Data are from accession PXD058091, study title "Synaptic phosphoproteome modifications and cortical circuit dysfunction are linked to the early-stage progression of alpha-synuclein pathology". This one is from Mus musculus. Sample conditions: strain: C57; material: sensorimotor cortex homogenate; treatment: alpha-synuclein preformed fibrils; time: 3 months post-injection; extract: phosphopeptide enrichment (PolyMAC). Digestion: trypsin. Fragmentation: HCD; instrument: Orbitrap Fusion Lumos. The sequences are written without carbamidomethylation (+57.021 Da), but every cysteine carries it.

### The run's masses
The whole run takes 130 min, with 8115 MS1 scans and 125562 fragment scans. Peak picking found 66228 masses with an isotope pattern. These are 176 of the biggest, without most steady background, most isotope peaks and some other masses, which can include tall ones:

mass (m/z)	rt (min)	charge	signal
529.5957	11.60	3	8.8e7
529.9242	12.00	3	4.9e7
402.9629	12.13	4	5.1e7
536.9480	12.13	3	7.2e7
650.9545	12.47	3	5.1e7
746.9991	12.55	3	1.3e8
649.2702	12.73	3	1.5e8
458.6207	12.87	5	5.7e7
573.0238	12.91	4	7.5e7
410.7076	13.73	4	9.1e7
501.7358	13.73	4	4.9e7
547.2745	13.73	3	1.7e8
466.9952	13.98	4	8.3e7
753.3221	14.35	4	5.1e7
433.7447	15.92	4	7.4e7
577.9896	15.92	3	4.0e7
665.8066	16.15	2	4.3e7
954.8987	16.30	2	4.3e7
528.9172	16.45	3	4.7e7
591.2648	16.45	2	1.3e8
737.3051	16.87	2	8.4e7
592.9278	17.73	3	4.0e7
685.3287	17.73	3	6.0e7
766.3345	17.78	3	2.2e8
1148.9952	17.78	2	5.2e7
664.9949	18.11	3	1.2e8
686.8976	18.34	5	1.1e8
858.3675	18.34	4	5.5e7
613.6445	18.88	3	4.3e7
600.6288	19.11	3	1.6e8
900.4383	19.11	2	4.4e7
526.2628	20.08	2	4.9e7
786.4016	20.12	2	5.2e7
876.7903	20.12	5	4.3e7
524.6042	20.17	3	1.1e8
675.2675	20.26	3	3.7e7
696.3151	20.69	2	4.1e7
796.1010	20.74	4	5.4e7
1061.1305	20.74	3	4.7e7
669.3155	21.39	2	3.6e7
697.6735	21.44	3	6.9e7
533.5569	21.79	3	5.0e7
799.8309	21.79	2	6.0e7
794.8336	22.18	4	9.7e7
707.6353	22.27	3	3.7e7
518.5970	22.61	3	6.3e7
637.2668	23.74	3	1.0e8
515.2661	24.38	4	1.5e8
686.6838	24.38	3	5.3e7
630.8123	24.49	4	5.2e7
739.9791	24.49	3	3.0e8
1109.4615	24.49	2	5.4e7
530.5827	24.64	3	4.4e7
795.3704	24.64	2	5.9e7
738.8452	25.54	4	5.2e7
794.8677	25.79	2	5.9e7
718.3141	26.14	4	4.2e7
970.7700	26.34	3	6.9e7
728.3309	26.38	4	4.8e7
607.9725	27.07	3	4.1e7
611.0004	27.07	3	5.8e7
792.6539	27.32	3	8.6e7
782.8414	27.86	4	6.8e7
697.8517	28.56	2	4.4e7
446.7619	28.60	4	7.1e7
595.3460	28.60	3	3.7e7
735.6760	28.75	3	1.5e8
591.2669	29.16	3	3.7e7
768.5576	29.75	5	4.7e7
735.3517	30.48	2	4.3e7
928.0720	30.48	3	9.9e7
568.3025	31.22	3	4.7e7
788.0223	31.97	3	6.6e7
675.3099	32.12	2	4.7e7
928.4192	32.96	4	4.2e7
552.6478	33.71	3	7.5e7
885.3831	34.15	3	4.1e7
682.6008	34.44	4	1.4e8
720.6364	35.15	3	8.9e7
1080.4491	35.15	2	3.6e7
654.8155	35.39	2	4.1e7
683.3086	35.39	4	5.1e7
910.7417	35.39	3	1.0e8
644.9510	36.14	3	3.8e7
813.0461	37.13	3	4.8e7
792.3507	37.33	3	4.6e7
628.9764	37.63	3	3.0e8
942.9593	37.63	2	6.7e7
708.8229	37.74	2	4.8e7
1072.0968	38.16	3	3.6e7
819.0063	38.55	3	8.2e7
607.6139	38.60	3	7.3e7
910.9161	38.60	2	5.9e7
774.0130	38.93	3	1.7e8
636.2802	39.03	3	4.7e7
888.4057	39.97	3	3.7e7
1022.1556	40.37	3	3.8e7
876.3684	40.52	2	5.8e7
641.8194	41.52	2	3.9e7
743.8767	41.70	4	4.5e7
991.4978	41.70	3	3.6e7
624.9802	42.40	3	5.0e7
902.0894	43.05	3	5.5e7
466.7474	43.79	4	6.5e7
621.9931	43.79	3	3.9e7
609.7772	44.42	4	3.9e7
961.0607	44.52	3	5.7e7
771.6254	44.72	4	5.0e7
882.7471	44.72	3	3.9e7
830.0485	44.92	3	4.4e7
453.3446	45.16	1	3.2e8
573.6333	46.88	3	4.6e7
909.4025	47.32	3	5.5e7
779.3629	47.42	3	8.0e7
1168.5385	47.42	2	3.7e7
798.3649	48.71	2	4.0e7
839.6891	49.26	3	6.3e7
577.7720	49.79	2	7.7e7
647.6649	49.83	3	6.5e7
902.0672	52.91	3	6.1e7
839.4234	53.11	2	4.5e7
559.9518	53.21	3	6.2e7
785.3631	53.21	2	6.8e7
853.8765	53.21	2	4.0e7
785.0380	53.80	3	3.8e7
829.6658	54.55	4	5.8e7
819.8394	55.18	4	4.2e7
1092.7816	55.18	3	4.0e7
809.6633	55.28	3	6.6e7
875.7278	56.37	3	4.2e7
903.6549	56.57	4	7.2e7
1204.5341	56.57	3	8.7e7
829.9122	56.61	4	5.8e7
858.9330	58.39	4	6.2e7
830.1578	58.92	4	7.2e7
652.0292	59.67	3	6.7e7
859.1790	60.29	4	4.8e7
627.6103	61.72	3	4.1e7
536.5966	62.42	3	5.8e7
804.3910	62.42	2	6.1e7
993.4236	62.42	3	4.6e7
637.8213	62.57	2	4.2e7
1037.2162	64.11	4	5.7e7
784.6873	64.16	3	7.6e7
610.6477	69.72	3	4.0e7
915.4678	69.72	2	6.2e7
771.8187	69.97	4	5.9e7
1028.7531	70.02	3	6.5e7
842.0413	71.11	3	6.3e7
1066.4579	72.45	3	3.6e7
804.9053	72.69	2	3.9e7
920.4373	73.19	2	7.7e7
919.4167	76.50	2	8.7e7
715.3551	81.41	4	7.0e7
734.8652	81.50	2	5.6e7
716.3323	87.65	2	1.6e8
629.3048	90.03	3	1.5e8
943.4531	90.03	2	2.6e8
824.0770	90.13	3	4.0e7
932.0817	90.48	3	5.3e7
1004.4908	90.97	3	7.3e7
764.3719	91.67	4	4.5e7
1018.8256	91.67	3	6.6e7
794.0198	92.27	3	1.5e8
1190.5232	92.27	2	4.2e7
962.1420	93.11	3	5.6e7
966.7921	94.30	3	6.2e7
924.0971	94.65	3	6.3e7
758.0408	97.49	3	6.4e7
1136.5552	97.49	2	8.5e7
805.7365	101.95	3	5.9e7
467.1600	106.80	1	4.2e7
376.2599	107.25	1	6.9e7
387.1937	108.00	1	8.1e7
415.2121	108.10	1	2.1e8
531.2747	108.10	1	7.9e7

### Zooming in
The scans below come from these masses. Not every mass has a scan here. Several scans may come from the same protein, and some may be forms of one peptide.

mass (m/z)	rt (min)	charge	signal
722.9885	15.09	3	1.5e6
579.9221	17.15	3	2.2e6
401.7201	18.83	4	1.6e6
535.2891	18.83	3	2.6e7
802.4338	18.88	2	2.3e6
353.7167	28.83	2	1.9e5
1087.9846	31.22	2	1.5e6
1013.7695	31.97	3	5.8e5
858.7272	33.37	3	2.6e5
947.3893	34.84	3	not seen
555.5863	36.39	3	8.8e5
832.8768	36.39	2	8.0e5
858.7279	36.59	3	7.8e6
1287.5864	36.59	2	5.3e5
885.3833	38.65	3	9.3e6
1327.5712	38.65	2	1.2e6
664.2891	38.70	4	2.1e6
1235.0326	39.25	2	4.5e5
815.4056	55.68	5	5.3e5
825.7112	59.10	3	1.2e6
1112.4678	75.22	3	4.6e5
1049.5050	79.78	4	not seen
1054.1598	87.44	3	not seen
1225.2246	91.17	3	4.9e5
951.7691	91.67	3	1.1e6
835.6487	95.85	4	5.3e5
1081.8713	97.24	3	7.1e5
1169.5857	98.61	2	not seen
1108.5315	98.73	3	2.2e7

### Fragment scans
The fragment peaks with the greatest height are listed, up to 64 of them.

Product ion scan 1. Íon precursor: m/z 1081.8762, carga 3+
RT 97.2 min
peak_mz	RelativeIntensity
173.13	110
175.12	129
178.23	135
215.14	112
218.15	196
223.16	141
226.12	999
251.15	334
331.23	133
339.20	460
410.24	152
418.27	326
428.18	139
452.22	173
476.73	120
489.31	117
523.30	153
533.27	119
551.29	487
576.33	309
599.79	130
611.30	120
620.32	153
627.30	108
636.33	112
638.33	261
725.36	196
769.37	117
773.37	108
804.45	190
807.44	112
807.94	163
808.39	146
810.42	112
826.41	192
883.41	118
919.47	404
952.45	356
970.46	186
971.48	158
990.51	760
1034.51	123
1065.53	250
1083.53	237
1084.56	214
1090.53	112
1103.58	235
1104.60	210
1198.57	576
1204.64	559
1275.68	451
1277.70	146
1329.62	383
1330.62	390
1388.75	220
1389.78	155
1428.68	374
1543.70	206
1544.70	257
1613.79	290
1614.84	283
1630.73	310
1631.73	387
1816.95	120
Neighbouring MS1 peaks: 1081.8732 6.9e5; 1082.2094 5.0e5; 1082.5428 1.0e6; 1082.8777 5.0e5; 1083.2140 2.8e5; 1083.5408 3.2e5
Best hit: HLSNVSSTGSIDMVDSPQLATLADEVSASLAK
Confidence: 0.99
Source protein: Microtubule-associated protein tau (Mapt, P10637)
Annotated peaks: 226.12: int PQ | 990.51: y10 | 1198.57: b12 | 1204.64: y12 | 551.29: b5 | 339.20: int PQL | 1275.68: y13 | 919.47: y9 | 1330.62: b13 isotope | 1631.73: b16 isotope | 1329.62: b13 | 1428.68: b14 | 952.45: b10-H2O | 251.15: b2 | 418.27: y4 | 1630.73: b16 | 576.33: y6 | 638.33: b6 | 1544.70: b15 isotope | 1065.53: b11-H2O | 1083.53: b11 | 1103.58: y11 | 1388.75: y14 | 1543.70: b15 | 725.36: b7 | 218.15: y2 | 826.41: b8 | 804.45: y8 | 970.46: b10 | 452.22: b4 | 807.94: y16++ isotope | 620.32: b6-H2O | 523.30: a5 | 410.24: int PQLA | 808.39: b8-H2O | 223.16: a2 | 428.18: int DSPQ | 331.23: y3 | 599.79: b12++ | 476.73: b10-H2O++ | 533.27: b11-H2O++ | 883.41: b9 | 489.31: y5 | 807.44: y16++ | 215.14: int TL

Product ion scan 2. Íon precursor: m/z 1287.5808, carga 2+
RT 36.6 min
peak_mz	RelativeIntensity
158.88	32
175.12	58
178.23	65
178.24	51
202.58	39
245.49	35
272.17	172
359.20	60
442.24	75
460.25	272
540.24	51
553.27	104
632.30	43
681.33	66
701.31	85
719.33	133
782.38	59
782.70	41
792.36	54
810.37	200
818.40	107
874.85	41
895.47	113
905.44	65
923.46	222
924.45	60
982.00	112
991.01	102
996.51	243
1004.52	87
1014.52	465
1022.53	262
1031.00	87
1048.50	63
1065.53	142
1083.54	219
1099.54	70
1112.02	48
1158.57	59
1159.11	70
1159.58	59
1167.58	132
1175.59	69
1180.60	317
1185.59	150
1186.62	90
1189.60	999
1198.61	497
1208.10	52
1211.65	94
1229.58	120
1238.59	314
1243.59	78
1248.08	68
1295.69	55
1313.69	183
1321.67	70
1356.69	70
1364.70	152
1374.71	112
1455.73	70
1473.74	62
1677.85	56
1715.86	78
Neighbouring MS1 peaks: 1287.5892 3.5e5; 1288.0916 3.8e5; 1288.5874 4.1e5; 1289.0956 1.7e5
Best hit: AKTDHGAEIVY[Phospho]KS[Phospho]PVVSGDTSPR
Confidence: 0.90
Source protein: Microtubule-associated protein tau (Mapt, P10637)
Annotated peaks: 1014.52: y10 | 1238.59: p-H3PO4++ | 460.25: y4 | 1022.53: b10 | 996.51: y10-H2O | 923.46: b9 | 1083.54: y11-H3PO4 | 810.37: b8 | 272.17: y2 | 719.33: y7 | 895.47: a9 | 818.40: y8 | 553.27: b5 | 1211.65: y12-H3PO4 | 1004.52: b10-H2O | 1031.00: y19-H3PO4++ | 442.24: y4-H2O | 681.33: b7 | 905.44: b9-H2O | 359.20: y3 | 782.38: a8 | 175.12: y1 | 792.36: b8-H2O | 632.30: y6

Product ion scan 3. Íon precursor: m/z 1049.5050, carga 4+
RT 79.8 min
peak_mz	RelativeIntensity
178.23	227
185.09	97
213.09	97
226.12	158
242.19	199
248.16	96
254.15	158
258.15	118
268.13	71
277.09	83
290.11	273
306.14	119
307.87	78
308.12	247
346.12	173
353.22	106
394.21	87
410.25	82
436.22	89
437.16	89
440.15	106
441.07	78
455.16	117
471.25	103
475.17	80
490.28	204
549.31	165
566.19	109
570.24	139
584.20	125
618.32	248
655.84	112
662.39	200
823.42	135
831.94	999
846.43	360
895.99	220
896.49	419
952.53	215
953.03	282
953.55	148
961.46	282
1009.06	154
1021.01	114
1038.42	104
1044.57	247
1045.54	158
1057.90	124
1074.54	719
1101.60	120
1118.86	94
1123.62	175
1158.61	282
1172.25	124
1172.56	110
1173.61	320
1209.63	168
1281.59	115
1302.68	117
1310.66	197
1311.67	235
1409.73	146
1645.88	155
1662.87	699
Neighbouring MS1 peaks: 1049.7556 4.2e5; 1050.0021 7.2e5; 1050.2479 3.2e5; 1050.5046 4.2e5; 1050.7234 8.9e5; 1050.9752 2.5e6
Best hit: GSYM[Oxidation]EVEDNRS[Phospho]QVETEDLILKPGVVHVIDIDRGEEK
Confidence: 0.75
Next best: GSYM[Oxidation]EVEDNRSQVET[Phospho]EDLILKPGVVHVIDIDRGEEK (prob. 0.15)
Positional isomers that this scan does not fully resolve.
Source protein: Aquaporin-4 (Aqp4, A0A5F8MQ17)
Annotated peaks under the best match: 831.94: y15++ | 1074.54: y9 | 1662.87: y15 | 896.49: y16++ isotope | 846.43: y7 | 1173.61: y10 | 961.46: y8 | 953.03: y17++ isotope | 290.11: b3-H2O | 618.32: y5 | 308.12: b3 | 895.99: y16++ | 952.53: y17++ | 242.19: int LK | 1310.66: y11 | 346.12: int TED | 254.15: int PGV | 1645.88: y15-NH3 | 1009.06: y18++ | 1409.73: y12 | 823.42: y15-NH3++ | 584.20: b5 | 258.15: y2-H2O | 1302.68: y23++ | 455.16: b4 | 655.84: y11++ | 566.19: b5-H2O | 440.15: int YM[Oxidation]E | 471.25: int EDLI | 437.16: b4-H2O

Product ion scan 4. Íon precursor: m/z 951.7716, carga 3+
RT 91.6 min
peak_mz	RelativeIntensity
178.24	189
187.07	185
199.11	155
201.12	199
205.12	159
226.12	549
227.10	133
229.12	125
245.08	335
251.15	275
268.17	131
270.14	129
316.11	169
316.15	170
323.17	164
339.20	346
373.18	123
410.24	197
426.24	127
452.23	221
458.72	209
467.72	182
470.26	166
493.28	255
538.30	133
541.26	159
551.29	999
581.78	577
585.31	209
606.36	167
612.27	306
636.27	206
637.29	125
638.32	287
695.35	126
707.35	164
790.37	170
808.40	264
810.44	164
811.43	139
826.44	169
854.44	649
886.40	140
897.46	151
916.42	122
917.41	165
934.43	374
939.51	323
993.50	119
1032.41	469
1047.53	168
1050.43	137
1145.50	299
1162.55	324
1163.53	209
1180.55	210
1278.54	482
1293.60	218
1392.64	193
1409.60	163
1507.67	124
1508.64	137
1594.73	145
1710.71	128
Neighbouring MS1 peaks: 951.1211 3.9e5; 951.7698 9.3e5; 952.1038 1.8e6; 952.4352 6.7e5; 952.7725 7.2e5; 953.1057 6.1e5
Relative to scan 1, the neutral mass is about 390.31 Da lighter. Recurring here: scan 1's b2, b4, b5 and b6.
Best hit: HLSNVSS[Phospho]TGSIDMVDSPQLATLADEVS
Confidence: 0.65
Next best: HLSNVSST[Phospho]GSIDMVDSPQLATLADEVS (prob. 0.25); HLSNVS[Phospho]STGSIDMVDSPQLATLADEVS (prob. 0.05)
Positional isomers that this scan does not fully resolve.
Source protein: Microtubule-associated protein tau (Mapt, P10637)
Annotated peaks under the best match: 551.29: b5 | 1278.54: b12 | 1032.41: b10-H2O | 339.20: int PQL | 1145.50: b11-H2O | 638.32: b6 | 251.15: b2 | 808.40: b8-H3PO4 | 452.23: b4 | 1180.55: b12-H3PO4 | 410.24: int PQLA | 316.15: y3-H2O | 316.11: int ADE | 707.35: b7-H3PO4 | 205.12: y2 | 1050.43: b10 | 1508.64: b14 | 1710.71: b16 | 426.24: int SPQL

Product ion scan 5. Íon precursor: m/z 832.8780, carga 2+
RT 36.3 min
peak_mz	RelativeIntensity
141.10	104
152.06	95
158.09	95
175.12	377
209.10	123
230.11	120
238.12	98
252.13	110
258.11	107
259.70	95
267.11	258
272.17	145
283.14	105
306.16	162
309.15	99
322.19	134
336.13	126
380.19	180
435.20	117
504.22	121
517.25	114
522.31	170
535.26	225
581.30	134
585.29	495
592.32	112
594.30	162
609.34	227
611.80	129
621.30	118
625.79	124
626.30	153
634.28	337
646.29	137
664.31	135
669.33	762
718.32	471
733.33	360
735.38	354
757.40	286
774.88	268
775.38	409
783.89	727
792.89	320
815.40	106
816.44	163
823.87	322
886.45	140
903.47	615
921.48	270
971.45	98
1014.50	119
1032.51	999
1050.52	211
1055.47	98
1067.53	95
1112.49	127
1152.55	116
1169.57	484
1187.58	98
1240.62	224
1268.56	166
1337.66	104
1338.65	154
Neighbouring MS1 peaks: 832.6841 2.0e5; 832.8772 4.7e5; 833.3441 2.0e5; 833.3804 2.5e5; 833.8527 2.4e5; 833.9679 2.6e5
Best hit: AGTPAHES[Phospho]PQSSIFR
Confidence: 0.95
Source protein: Protein FAM13C (Fam13c, Q9DBR2)
Annotated peaks: 1032.51: y9-H3PO4 | 669.33: y12-H3PO4++ | 783.89: p-H3PO4++ | 903.47: y8-H3PO4 | 585.29: y10-H3PO4++ | 1169.57: y10-H3PO4 | 718.32: y12++ | 175.12: y1 | 733.33: b8-H3PO4 | 634.28: y10++ | 823.87: p-H2O++ | 267.11: int HE | 609.34: y5 | 535.26: b6 | 1240.62: y11-H3PO4 | 380.19: b5-H2O | 522.31: y4 | 816.44: y7-H2O | 306.16: int PAH | 1338.65: y12-H3PO4 isotope | 646.29: b7-H2O | 664.31: b7 | 322.19: y2 | 1112.49: y9-H2O | 209.10: int AH | 230.11: b3 | 435.20: int PAHE | 517.25: b6-H2O | 1337.66: y12-H3PO4 | 309.15: b4-H2O | 158.09: y1-NH3

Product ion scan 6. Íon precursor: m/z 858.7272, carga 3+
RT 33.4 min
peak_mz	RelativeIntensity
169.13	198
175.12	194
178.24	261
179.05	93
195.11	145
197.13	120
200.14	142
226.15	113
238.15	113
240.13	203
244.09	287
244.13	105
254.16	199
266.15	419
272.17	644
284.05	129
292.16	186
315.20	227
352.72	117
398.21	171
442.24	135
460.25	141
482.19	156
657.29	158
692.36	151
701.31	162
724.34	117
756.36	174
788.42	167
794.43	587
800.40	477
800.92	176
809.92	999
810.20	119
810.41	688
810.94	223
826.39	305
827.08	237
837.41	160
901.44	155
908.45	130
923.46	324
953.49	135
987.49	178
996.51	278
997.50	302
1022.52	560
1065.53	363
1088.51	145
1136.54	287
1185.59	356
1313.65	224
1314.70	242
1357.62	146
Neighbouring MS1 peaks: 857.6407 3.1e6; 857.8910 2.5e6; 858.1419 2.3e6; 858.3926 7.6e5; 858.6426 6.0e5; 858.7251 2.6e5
Same neutral mass as scan 2, in a different charge state, but 3 min earlier. A modification may sit on another residue here, which would move the fragments between the two sites. Recurring here: that scan's b9, b10, y1 and y2.
Best hit: AKTDHGAEIVYKS[Phospho]PVVSGDTS[Phospho]PR
Confidence: 0.65
Next best: AKTDHGAEIVYKS[Phospho]PVVS[Phospho]GDTSPR (prob. 0.30)
Positional isomers that this scan does not fully resolve.
Source protein: Microtubule-associated protein tau (Mapt, P10637)
Annotated peaks under the best match: 272.17: y2 | 1022.52: b10 | 1185.59: b11 | 923.46: b9 | 996.51: y10-H3PO4 | 254.16: y2-H2O | 175.12: y1 | 1088.51: y20-H3PO4++ | 200.14: b2 | 442.24: y4-H3PO4 | 244.13: int VSG

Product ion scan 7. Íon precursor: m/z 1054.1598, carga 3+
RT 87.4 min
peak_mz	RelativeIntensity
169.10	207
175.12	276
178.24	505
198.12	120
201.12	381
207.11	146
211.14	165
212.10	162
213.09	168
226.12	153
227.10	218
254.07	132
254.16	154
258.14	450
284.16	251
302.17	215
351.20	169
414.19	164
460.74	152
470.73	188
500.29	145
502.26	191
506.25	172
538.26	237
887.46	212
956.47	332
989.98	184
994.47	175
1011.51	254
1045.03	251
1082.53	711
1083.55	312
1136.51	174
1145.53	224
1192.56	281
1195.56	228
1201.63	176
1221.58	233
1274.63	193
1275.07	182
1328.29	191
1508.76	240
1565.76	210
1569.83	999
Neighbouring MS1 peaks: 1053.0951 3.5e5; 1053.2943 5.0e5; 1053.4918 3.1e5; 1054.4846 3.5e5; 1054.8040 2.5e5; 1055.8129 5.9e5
Best hit: RPSHEGYLAAPSLEGPGPDGDGQMQLVTS[Phospho]L isolated at M+1
Confidence: 0.85
Next best: something else (prob. 0.15)
Source protein: Adhesion G protein-coupled receptor L1 (Adgrl1, Q80TR1)
Annotated peaks: 1082.53: b10 | 201.12: y2-H3PO4 | 1011.51: b9 | 1508.76: b14 | 302.17: y3-H3PO4 | 1565.76: b15 | 470.73: b8++ | 994.47: b9-NH3 | 1136.51: b23-NH3++ | 506.25: b9++ | 414.19: b7++ | 212.10: int GPG | 254.16: b2

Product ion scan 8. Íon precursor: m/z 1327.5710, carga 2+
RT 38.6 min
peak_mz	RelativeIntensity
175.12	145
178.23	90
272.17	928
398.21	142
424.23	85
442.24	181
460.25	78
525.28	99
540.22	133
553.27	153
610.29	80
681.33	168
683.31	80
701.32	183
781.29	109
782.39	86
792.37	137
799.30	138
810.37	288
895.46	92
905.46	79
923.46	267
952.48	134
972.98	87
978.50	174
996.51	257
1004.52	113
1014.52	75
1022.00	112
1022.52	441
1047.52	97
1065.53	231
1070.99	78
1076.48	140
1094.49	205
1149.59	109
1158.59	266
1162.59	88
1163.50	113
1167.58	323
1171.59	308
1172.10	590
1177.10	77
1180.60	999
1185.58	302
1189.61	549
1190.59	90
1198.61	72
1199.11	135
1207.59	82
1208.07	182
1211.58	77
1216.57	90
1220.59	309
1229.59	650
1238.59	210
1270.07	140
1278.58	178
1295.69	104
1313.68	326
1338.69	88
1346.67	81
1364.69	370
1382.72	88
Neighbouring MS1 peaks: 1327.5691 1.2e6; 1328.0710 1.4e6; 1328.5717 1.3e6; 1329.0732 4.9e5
Compared with scan 2, this peptide measures about 79.98 Da heavier. The peaks in common include scan 2's b5, b7, b8, b9, b10, y1 and y2. Shifted by that mass: that scan's y7 to 799.30, y10 to 1094.49.
Best hit: AKTDHGAEIVY[Phospho]KS[Phospho]PVVSGDTS[Phospho]PR
Confidence: 0.85
Next best: AKTDHGAEIVYKS[Phospho]PVVS[Phospho]GDTS[Phospho]PR (prob. 0.10)
Positional isomers that this scan does not fully resolve.
Source protein: Microtubule-associated protein tau (Mapt, P10637)
Annotated peaks under the best match: 272.17: y2 | 1022.52: b10 | 810.37: b8 | 923.46: b9 | 996.51: y10-H3PO4 | 1094.49: y10 | 701.32: y7-H3PO4 | 442.24: y4-H3PO4 | 1278.58: p-H3PO4++ | 681.33: b7 | 553.27: b5 | 175.12: y1 | 1076.48: y10-H2O | 799.30: y7 | 792.37: b8-H2O | 540.22: y4 | 1004.52: b10-H2O | 1163.50: y11-H3PO4 | 781.29: y7-H2O | 895.46: a9 | 610.29: b6

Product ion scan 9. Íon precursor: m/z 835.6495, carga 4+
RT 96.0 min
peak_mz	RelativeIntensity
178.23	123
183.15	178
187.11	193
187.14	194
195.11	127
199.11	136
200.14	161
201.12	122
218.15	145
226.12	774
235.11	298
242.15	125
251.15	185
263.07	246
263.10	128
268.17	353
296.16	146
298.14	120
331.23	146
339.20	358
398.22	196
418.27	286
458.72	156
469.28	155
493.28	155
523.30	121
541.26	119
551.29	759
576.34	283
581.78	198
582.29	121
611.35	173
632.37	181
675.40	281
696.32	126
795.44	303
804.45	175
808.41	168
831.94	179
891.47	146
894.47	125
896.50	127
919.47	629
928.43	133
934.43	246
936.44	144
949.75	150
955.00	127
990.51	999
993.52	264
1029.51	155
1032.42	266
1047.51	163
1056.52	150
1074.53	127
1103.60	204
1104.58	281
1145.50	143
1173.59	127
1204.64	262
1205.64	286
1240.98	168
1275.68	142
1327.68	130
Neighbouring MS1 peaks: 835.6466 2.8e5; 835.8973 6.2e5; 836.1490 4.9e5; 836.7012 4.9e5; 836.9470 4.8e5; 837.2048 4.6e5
Best hit: HLSNVSS[Phospho]TGSIDM[Oxidation]VDSPQLATLADEVSASLAK
Confidence: 0.30
Next best: HLSNVS[Phospho]STGSIDM[Oxidation]VDSPQLATLADEVSASLAK (prob. 0.30); HLSNVSST[Phospho]GSIDM[Oxidation]VDSPQLATLADEVSASLAK (prob. 0.15); HLSNVSSTGS[Phospho]IDM[Oxidation]VDSPQLATLADEVSASLAK (prob. 0.10); something else (prob. 0.15)
Positional isomers that this scan does not fully resolve.
Source protein: Microtubule-associated protein tau (Mapt, P10637)
Annotated peaks under the best match: 990.51: y10 | 551.29: b5 | 919.47: y9 | 339.20: int PQL | 418.27: y4 | 1205.64: y12 isotope | 576.34: y6 | 675.40: y7 | 1032.42: b10-H2O | 1204.64: y12 | 1103.60: y11 | 251.15: b2 | 804.45: y8 | 808.41: b8-H3PO4 | 200.14: y2-H2O | 331.23: y3 | 218.15: y2 | 1145.50: b11-H2O | 1275.68: y13 | 201.12: y2-NH3 | 523.30: a5

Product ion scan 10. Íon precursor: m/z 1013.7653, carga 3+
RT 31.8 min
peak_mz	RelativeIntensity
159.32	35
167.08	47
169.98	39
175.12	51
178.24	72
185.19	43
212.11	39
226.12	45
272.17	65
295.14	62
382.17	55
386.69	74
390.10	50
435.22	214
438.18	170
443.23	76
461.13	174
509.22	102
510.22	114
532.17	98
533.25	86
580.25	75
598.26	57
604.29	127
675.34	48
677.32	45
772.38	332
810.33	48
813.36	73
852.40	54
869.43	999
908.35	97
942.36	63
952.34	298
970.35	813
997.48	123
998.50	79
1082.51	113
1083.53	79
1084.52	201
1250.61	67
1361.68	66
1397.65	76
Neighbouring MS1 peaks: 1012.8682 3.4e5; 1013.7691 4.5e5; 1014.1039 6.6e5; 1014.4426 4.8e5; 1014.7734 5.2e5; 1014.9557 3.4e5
Best hit: AKDQPDGTSLS[Phospho]PAQS[Phospho]PSQSQPPAACTPR
Confidence: 0.55
Next best: AKDQPDGTS[Phospho]LSPAQS[Phospho]PSQSQPPAACTPR (prob. 0.15); AKDQPDGTSLS[Phospho]PAQSPS[Phospho]QSQPPAACTPR (prob. 0.10); something else (prob. 0.20)
Positional isomers that this scan does not fully resolve.
Source protein: Myosin phosphatase Rho-interacting protein (Mprip, P97434), if the peptide is right
Annotated peaks under the best match: 869.43: y8 | 772.38: y7 | 435.22: y8++ | 1084.52: y10 | 604.29: y5 | 997.48: y9 | 1082.51: b11-H3PO4 | 533.25: y4 | 443.23: b4 | 386.69: y7++ | 813.36: b8 | 1250.61: b13-H3PO4 | 272.17: y2 | 852.40: y8-NH3 | 175.12: y1 | 675.34: y6 | 226.12: int QP

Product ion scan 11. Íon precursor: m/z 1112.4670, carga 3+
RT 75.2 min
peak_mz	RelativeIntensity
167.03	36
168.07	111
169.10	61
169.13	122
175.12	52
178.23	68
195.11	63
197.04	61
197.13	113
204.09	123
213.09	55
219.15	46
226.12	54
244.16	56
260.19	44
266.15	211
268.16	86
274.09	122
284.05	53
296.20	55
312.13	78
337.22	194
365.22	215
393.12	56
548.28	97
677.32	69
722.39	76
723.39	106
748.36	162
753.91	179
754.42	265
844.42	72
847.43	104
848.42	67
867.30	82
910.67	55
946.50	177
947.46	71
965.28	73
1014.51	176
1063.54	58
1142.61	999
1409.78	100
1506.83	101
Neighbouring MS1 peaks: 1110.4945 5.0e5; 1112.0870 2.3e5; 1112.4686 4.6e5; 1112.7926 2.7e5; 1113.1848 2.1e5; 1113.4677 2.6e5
Best hit: CYS[Phospho]VQEPS[Phospho]EDSEEEPPAVPVVVAESQSAR
Confidence: 0.35
Next best: CYS[Phospho]VQEPSEDS[Phospho]EEEPPAVPVVVAESQSAR (prob. 0.30); CYSVQEPS[Phospho]EDS[Phospho]EEEPPAVPVVVAESQSAR (prob. 0.15); something else (prob. 0.20)
Positional isomers that this scan does not fully resolve.
Source protein: Serine/threonine-protein kinase LMTK1 (Aatk, Q80YE4)
Annotated peaks under the best match: 1142.61: y11 | 754.42: y15++ isotope | 365.22: int PPAV | 266.15: int PPA | 753.91: y15++ | 946.50: y9 | 748.36: y7 | 169.13: int VP-CO | 197.13: int VP | 847.43: y8 | 1506.83: y15 | 1409.78: y14 | 548.28: y5 | 268.16: int PAV | 677.32: y6 | 195.11: int PP | 169.10: int PA | 393.12: b3-H3PO4 | 296.20: int VPV | 175.12: y1

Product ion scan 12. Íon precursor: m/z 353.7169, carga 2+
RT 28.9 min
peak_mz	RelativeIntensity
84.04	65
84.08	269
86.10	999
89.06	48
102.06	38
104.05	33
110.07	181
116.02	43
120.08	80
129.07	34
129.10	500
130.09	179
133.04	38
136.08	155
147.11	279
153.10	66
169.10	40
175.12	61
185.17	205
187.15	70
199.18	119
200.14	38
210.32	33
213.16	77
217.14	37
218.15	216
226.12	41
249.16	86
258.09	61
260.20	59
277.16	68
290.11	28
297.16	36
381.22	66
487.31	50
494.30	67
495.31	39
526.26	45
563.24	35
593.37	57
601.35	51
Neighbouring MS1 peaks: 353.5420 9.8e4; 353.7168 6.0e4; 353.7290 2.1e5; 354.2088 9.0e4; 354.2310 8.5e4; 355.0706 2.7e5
Best hit: no reliable match

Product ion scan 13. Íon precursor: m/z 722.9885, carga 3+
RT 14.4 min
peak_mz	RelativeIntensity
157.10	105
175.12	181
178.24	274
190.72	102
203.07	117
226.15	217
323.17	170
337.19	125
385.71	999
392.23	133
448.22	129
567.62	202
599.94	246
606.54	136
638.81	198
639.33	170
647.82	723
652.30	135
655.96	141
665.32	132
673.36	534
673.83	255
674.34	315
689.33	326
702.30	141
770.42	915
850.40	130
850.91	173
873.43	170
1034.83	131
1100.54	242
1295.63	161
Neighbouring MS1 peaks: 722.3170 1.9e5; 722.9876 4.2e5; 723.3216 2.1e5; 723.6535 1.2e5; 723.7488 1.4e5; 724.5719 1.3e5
Best hit: TTPS[Phospho]PKT[Phospho]PPGSGEPPKSGER
Confidence: 0.40
Next best: TT[Phospho]PSPKT[Phospho]PPGSGEPPKSGER (prob. 0.35); T[Phospho]TPSPKT[Phospho]PPGSGEPPKSGER (prob. 0.10); something else (prob. 0.15)
Positional isomers that this scan does not fully resolve.
Source protein: Microtubule-associated protein tau (Mapt, P10637)
Annotated peaks under the best match: 385.71: y7++ | 770.42: y7 | 647.82: y13++ | 673.36: y6 | 1100.54: y11 | 226.15: int PK | 638.81: y13-H2O++ | 175.12: y1 | 850.91: y16++ | 448.22: y4 | 337.19: y6++

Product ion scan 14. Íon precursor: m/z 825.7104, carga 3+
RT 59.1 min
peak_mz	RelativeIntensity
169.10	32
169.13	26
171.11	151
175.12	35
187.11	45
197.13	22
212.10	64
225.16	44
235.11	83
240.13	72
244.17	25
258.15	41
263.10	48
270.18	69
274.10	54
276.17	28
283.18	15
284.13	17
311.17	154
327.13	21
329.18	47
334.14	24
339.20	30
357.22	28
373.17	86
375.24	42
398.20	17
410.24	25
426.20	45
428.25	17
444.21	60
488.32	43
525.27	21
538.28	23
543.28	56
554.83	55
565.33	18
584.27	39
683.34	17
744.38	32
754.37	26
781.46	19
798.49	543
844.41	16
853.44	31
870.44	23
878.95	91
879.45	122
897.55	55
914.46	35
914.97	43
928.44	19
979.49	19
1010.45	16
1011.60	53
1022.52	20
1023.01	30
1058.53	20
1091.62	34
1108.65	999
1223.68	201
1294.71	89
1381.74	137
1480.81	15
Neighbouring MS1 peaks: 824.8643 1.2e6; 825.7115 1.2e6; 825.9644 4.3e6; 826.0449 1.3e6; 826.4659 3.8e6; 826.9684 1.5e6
Best hit: DFASEAPTAPLSDACPLS[Phospho]PHRR
Confidence: 0.90
Source protein: Myosin phosphatase Rho-interacting protein (Mprip, P97434)
Annotated peaks: 879.45: y16-H3PO4++ isotope | 878.95: y16-H3PO4++ | 235.11: a2 | 263.10: b2 | 914.97: y17-H3PO4++ isotope | 914.46: y17-H3PO4++ | 175.12: y1 | 744.38: y13-H3PO4++ | 334.14: b3 | 538.28: y9-H3PO4++ | 1022.52: y19-H3PO4++ | 565.33: y4
Further peaks fit a co-eluting peptide: VAVSADPNVPNVIVTR, charge 2, m/z 825.96; its peaks: 171.11: b2 | 270.18: b3 | 276.17: y2 | 357.22: b4 | 375.24: y3 | 428.25: b5 | 488.32: y4 | 543.28: b6 | 754.37: b8 | 798.49: y7 | 853.44: b9 | 897.55: y8 | 1011.60: y9 | 1108.65: y10 | 1223.68: y11 | 1294.71: y12 | 1381.74: y13 | 1480.81: y14

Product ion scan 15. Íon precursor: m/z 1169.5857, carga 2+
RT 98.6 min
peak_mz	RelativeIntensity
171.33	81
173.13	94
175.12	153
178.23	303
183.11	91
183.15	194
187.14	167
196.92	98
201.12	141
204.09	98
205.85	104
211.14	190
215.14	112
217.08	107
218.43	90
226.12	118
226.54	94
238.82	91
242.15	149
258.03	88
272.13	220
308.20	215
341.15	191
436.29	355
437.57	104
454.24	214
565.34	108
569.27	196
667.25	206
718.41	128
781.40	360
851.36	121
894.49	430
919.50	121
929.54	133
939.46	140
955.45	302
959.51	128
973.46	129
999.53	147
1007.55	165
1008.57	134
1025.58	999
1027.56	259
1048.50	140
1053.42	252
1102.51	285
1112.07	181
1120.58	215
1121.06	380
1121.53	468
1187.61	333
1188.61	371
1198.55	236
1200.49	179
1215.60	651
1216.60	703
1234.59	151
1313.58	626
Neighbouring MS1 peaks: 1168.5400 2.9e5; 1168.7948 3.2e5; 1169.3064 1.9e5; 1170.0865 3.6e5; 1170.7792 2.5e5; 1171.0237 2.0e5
Best hit: RDS[Phospho]LDLASDFLPPIKETDLL
Confidence: 0.90
Source protein: Aquaporin-4 (Aqp4, A0A5F8MQ17)
Annotated peaks: 1025.58: y9 | 1216.60: b11-H3PO4 isotope | 1215.60: b11-H3PO4 | 1313.58: b11 | 436.29: int PPIK | 955.45: b9-H3PO4 | 1102.51: b10-H3PO4 | 1053.42: b9 | 272.13: b2 | 1120.58: p-H3PO4++ | 308.20: int LPP | 454.24: b4-H3PO4 | 667.25: b5 | 569.27: b5-H3PO4 | 1200.49: b10 | 939.46: b16++ | 1008.57: y9-NH3 | 718.41: y6 | 851.36: b7 | 565.34: int PPIKE

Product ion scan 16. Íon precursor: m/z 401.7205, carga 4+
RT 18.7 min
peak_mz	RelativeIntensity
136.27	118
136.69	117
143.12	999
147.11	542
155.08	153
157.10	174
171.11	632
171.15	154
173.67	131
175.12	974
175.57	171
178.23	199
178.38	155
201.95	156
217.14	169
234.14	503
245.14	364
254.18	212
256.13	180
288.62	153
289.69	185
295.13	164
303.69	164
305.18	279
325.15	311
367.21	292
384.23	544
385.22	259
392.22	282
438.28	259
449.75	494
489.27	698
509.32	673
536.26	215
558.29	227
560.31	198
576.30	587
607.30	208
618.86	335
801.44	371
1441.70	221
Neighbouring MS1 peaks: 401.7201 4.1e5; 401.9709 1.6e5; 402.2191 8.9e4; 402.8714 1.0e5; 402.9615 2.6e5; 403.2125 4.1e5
Best hit: VAVVRT[Phospho]PPKSPSASK
Confidence: 0.99
Source protein: Microtubule-associated protein tau (Mapt, P10637)
Annotated peaks: 143.12: a2 | 489.27: y5 | 509.32: b10-H3PO4++ | 171.11: b2 | 576.30: y6 | 147.11: y1 | 234.14: y2 | 449.75: y9++ | 801.44: y8 | 245.14: y5++ | 618.86: y12-H3PO4++ | 392.22: y4 | 305.18: y3 | 558.29: y6-H2O | 536.26: int VVRT[Phospho] | 254.18: b5-H2O++ | 256.13: int PSA

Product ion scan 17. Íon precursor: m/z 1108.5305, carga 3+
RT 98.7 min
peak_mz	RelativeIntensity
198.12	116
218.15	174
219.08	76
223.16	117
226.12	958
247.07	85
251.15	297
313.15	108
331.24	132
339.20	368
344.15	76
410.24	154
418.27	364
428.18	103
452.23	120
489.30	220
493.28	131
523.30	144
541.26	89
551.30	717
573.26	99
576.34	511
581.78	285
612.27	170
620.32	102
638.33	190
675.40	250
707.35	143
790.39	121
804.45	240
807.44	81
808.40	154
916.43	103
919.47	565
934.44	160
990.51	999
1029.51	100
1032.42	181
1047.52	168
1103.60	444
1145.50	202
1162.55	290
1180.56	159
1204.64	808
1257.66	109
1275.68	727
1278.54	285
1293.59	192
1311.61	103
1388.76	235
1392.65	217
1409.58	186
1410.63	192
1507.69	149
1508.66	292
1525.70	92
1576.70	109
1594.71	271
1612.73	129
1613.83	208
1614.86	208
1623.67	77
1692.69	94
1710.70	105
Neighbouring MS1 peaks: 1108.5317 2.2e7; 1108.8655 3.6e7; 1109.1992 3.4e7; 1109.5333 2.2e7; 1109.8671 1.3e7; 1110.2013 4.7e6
Against scan 1, the neutral mass is about 79.96 Da heavier. The peaks in common include scan 1's y8, y9, y10, y11, y12, y13, y14 and y16++. Shifted by that mass: that scan's b12 to 1278.54, b13 to 1409.58, b15 to 1623.67, b16 to 1710.70.
Best hit: HLSNVSS[Phospho]TGSIDMVDSPQLATLADEVSASLAK
Confidence: 0.55
Next best: HLSNVSST[Phospho]GSIDMVDSPQLATLADEVSASLAK (prob. 0.30); HLSNVSSTGS[Phospho]IDMVDSPQLATLADEVSASLAK (prob. 0.10)
Positional isomers that this scan does not fully resolve.
Source protein: Microtubule-associated protein tau (Mapt, P10637)
Annotated peaks under the best match: 990.51: y10 | 226.12: int PQ | 1204.64: y12 | 1275.68: y13 | 551.30: b5 | 919.47: y9 | 576.34: y6 | 1103.60: y11 | 339.20: int PQL | 418.27: y4 | 251.15: b2 | 1278.54: b12 | 675.40: y7 | 804.45: y8 | 1388.76: y14 | 489.30: y5 | 1145.50: b11-H2O | 638.33: b6 | 1409.58: b13 | 1032.42: b10-H2O | 218.15: y2 | 1180.56: b12-H3PO4 | 410.24: int PQLA | 523.30: a5 | 707.35: b7-H3PO4 | 331.24: y3 | 1612.73: b16-H3PO4 | 452.23: b4 | 223.16: a2 | 198.12: int PQ-CO | 1257.66: y13-H2O | 313.15: int SPQ | 1710.70: b16 | 1311.61: b13-H3PO4 | 428.18: int DSPQ | 620.32: b6-H2O | 1692.69: b16-H2O | 1525.70: b15-H3PO4 | 247.07: int DM | 807.44: y16++ | 1623.67: b15 | 219.08: int DM-CO | 344.15: int DEV

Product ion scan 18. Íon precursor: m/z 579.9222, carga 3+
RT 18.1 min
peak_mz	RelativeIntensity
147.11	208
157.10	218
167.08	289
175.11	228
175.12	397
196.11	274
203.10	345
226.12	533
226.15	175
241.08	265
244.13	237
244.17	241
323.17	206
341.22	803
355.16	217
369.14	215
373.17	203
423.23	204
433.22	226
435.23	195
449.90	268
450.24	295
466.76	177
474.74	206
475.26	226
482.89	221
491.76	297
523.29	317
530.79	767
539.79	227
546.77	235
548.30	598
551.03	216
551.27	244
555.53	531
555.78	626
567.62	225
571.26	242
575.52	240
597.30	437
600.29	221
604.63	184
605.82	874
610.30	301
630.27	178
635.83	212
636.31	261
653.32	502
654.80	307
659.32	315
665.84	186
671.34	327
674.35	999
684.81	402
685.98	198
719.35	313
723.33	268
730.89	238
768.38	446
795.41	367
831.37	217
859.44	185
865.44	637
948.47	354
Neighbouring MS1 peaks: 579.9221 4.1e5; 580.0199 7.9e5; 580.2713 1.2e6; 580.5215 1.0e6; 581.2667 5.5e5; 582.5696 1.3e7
Best hit: TTPS[Phospho]PKT[Phospho]PPGSGEPPK
Confidence: 0.95
Source protein: Microtubule-associated protein tau (Mapt, P10637)
Annotated peaks: 341.22: y3 | 865.44: y9 | 653.32: y7-H2O | 768.38: y8 | 948.47: y10-H3PO4 | 203.10: b2 | 671.34: y7 | 719.35: y14-H3PO4++ | 244.17: y2 | 175.11: a2 | 433.22: y9++ | 147.11: y1 | 474.74: y10-H3PO4++ | 226.15: y2-H2O

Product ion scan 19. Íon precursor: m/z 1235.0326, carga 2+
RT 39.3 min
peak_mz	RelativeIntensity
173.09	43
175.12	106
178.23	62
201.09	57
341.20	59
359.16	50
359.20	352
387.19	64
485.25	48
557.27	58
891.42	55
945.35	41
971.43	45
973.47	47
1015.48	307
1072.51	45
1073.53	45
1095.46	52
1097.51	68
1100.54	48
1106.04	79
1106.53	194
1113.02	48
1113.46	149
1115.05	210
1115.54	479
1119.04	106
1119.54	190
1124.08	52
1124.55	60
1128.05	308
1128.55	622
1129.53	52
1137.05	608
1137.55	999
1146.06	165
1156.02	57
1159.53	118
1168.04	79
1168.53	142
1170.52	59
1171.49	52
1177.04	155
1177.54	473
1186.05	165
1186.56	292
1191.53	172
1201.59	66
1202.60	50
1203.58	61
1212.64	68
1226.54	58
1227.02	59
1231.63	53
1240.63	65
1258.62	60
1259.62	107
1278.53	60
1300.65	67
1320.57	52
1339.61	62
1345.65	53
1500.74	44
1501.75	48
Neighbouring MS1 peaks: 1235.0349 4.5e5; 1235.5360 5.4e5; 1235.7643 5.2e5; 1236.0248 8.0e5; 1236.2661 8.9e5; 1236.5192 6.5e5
Best hit: ETRTS[Phospho]SESIVSVPASSTSGS[Phospho]PSR
Confidence: 0.25
Next best: ETRTSS[Phospho]ESIVSVPASSTSGS[Phospho]PSR (prob. 0.20); ETRTSSES[Phospho]IVSVPASSTSGS[Phospho]PSR (prob. 0.20); ETRT[Phospho]SSESIVSVPASSTSGS[Phospho]PSR (prob. 0.10); something else (prob. 0.25)
Positional isomers that this scan does not fully resolve.
Source protein: Actin-binding LIM protein 2 (Ablim2, Q8BL65), if the peptide is right
Annotated peaks under the best match: 359.20: y3 | 1015.48: y11-H3PO4 | 1186.56: p-H3PO4++ isotope | 1186.05: p-H3PO4++ | 1113.46: y11 | 175.12: y1 | 1300.65: y14-H3PO4 | 1201.59: y13-H3PO4 | 387.19: b3 | 1258.62: b12-H3PO4 | 1170.52: b10 | 341.20: y3-H2O | 557.27: b5-H3PO4 | 1226.54: p-NH3++ | 891.42: b17-H2O++ | 1095.46: y11-H2O | 485.25: y5-H3PO4 | 1501.75: y16-H3PO4 isotope | 973.47: b9-H3PO4 | 1072.51: b10-H3PO4 | 1500.74: y16-H3PO4 | 945.35: y9

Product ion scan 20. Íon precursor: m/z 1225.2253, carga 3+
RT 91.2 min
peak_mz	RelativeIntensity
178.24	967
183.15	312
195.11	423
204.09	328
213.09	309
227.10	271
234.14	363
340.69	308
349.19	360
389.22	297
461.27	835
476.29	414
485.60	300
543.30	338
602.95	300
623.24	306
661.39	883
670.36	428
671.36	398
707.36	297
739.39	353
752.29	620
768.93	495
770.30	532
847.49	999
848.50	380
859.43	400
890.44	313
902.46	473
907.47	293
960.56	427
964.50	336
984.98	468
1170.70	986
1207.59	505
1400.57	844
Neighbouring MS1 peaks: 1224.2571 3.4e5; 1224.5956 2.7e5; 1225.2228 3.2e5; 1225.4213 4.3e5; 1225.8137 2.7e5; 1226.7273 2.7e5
Best hit: EAHESSEPEAFGEPASEGES[Phospho]PGPDPLLSVSLGGLSK
Confidence: 0.65
Next best: EAHESSEPEAFGEPAS[Phospho]EGESPGPDPLLSVSLGGLSK (prob. 0.25)
Positional isomers that this scan does not fully resolve.
Source protein: Serine/threonine-protein kinase LMTK1 (Aatk, Q80YE4)
Annotated peaks under the best match: 847.49: y9 | 1170.70: y12 | 661.39: y7 | 1400.57: b13 | 461.27: y5 | 752.29: b7-H2O | 770.30: b7 | 768.93: y16++ | 960.56: y10 | 234.14: y2 | 213.09: int PD | 623.24: b6-H2O

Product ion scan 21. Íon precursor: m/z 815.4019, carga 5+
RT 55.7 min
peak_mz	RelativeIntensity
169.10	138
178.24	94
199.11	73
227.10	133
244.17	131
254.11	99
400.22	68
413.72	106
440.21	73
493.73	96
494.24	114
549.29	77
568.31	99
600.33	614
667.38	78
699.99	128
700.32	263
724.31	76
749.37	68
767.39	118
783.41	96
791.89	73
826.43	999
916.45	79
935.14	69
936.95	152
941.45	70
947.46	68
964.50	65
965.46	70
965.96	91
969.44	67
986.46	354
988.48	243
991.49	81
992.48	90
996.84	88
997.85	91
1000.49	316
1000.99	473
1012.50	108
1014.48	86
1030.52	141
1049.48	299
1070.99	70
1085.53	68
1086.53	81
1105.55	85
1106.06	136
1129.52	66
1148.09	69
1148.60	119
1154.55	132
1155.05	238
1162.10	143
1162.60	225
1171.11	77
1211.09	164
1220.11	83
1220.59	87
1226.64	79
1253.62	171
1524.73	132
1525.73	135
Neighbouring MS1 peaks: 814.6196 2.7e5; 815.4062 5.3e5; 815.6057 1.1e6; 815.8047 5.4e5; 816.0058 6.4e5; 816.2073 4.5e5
Best hit: APSHRPCLS[Phospho]PTRPTLGSSDPLIKPSSPAVCPEPATSPK
Confidence: 0.75
Next best: APSHRPCLSPTRPTLGS[Phospho]SDPLIKPSSPAVCPEPATSPK (prob. 0.05); something else (prob. 0.20)
Positional isomers that this scan does not fully resolve.
Source protein: a variant or close relative of Microtubule-associated protein tau (Mapt, P10637), if the peptide is right
Annotated peaks under the best match: 826.43: y8 | 600.33: y6 | 1000.99: b19-H3PO4++ isotope | 986.46: y9 | 1000.49: b19-H3PO4++ | 1049.48: b19++ | 700.32: b19+++ isotope | 988.48: b9-H3PO4 | 1155.05: b21++ isotope | 1162.60: b22-H3PO4++ isotope | 1253.62: y12 | 1211.09: b22++ | 1162.10: b22-H3PO4++ | 169.10: b2 | 1106.06: b21-H3PO4++ isotope | 1525.73: y15 isotope | 227.10: int PE | 1154.55: b21++ | 1524.73: y15 | 244.17: y2 | 699.99: b19+++ | 494.24: y9++ isotope | 413.72: y8++ | 493.73: y9++ | 996.84: b28+++ | 1105.55: b21-H3PO4++ | 1086.53: y10 isotope | 549.29: b5 | 440.21: int PSSPA | 199.11: int PT | 400.22: int KPSS | 1085.53: y10 | 969.44: y9-NH3

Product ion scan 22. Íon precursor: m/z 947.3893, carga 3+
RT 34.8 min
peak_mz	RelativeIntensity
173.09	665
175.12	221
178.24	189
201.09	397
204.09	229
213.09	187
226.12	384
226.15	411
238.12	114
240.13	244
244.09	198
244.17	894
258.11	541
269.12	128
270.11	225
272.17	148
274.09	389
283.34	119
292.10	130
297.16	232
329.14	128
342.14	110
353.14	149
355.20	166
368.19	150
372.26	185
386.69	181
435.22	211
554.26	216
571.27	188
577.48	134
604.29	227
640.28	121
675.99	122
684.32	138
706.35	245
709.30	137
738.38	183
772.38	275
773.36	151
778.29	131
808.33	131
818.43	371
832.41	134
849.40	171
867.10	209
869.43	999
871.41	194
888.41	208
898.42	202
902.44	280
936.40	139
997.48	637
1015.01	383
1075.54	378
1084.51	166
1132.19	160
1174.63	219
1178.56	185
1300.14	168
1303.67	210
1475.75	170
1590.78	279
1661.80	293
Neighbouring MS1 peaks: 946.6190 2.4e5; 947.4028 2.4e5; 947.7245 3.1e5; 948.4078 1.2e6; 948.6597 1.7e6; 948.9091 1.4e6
Best hit: DQPDGTSLS[Phospho]PAQS[Phospho]PSQSQPPAACTPR
Confidence: 0.20
Next best: DQPDGTS[Phospho]LSPAQS[Phospho]PSQSQPPAACTPR (prob. 0.20); DQPDGTS[Phospho]LS[Phospho]PAQSPSQSQPPAACTPR (prob. 0.10); DQPDGT[Phospho]SLSPAQS[Phospho]PSQSQPPAACTPR (prob. 0.10); something else (prob. 0.40)
Positional isomers that this scan does not fully resolve.
Source protein: Myosin phosphatase Rho-interacting protein (Mprip, P97434), if the peptide is right
Annotated peaks under the best match: 869.43: y8 | 997.48: y9 | 772.38: y7 | 240.13: int PAA | 297.16: int PAQ | 604.29: y5 | 270.11: int PDG | 175.12: y1 | 435.22: y8++ | 244.09: b2 | 571.27: int PDGTSL | 386.69: y7++ | 1084.51: y10 | 272.17: y2

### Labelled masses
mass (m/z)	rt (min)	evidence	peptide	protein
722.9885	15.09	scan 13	TTPS[Phospho]PKT[Phospho]PPGSGEPPKSGER (site uncertain)	Mapt
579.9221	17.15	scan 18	TTPS[Phospho]PKT[Phospho]PPGSGEPPK	Mapt
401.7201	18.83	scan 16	VAVVRT[Phospho]PPKSPSASK	Mapt
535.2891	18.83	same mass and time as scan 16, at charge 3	VAVVRT[Phospho]PPKSPSASK	Mapt
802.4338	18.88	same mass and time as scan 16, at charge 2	VAVVRT[Phospho]PPKSPSASK	Mapt
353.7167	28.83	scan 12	unassigned	-
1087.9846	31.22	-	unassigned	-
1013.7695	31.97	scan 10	AKDQPDGTSLS[Phospho]PAQS[Phospho]PSQSQPPAACTPR (uncertain)	Mprip, if the peptide is right
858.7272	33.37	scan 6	AKTDHGAEIVYKS[Phospho]PVVSGDTS[Phospho]PR (site uncertain)	Mapt
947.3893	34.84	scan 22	DQPDGTSLS[Phospho]PAQS[Phospho]PSQSQPPAACTPR (only a guess)	Mprip, if the peptide is right
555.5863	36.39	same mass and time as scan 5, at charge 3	AGTPAHES[Phospho]PQSSIFR	Fam13c
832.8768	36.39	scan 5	AGTPAHES[Phospho]PQSSIFR	Fam13c
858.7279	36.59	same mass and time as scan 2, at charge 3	AKTDHGAEIVY[Phospho]KS[Phospho]PVVSGDTSPR	Mapt
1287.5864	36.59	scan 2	AKTDHGAEIVY[Phospho]KS[Phospho]PVVSGDTSPR	Mapt
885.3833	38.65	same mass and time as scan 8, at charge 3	AKTDHGAEIVY[Phospho]KS[Phospho]PVVSGDTS[Phospho]PR (site uncertain)	Mapt
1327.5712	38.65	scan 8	AKTDHGAEIVY[Phospho]KS[Phospho]PVVSGDTS[Phospho]PR (site uncertain)	Mapt
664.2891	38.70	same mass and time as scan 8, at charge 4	AKTDHGAEIVY[Phospho]KS[Phospho]PVVSGDTS[Phospho]PR (site uncertain)	Mapt
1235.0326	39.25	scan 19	ETRTS[Phospho]SESIVSVPASSTSGS[Phospho]PSR (only a guess)	Ablim2, if the peptide is right
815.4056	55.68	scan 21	APSHRPCLS[Phospho]PTRPTLGSSDPLIKPSSPAVCPEPATSPK (uncertain)	a variant or close relative of Mapt, if the peptide is right
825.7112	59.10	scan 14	DFASEAPTAPLSDACPLS[Phospho]PHRR	Mprip
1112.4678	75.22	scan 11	CYS[Phospho]VQEPS[Phospho]EDSEEEPPAVPVVVAESQSAR (site uncertain)	Aatk
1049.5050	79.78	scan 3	GSYM[Oxidation]EVEDNRS[Phospho]QVETEDLILKPGVVHVIDIDRGEEK (site uncertain)	Aqp4
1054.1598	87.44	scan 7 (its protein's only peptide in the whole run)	RPSHEGYLAAPSLEGPGPDGDGQMQLVTS[Phospho]L isolated at M+1	Adgrl1 (rests on one peptide)
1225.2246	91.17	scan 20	EAHESSEPEAFGEPASEGES[Phospho]PGPDPLLSVSLGGLSK (site uncertain)	Aatk
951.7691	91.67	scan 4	HLSNVSS[Phospho]TGSIDMVDSPQLATLADEVS (site uncertain)	Mapt
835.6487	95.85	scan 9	HLSNVSS[Phospho]TGSIDM[Oxidation]VDSPQLATLADEVSASLAK (site uncertain)	Mapt
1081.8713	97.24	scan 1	HLSNVSSTGSIDMVDSPQLATLADEVSASLAK	Mapt
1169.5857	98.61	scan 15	RDS[Phospho]LDLASDFLPPIKETDLL	Aqp4
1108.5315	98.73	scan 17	HLSNVSS[Phospho]TGSIDMVDSPQLATLADEVSASLAK (site uncertain)	Mapt

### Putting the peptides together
- Scans 1, 2, 4, 6, 8, 9, 13, 16, 17 and 18: 6 peptides of Microtubule-associated protein tau (Mapt, P10637). These scans cover residues 467-486, 518-532 and 676-730 of its 733 residues. Scan 21 may belong here too.
- Scans 3 and 15: 2 peptides of Aquaporin-4 (Aqp4, A0A5F8MQ17). These scans cover residues 253-288 and 311-330 of its 330 residues.
- Scans 11 and 20: 2 peptides of Serine/threonine-protein kinase LMTK1 (Aatk, Q80YE4). These scans cover residues 957-992 and 1168-1196 of its 1365 residues.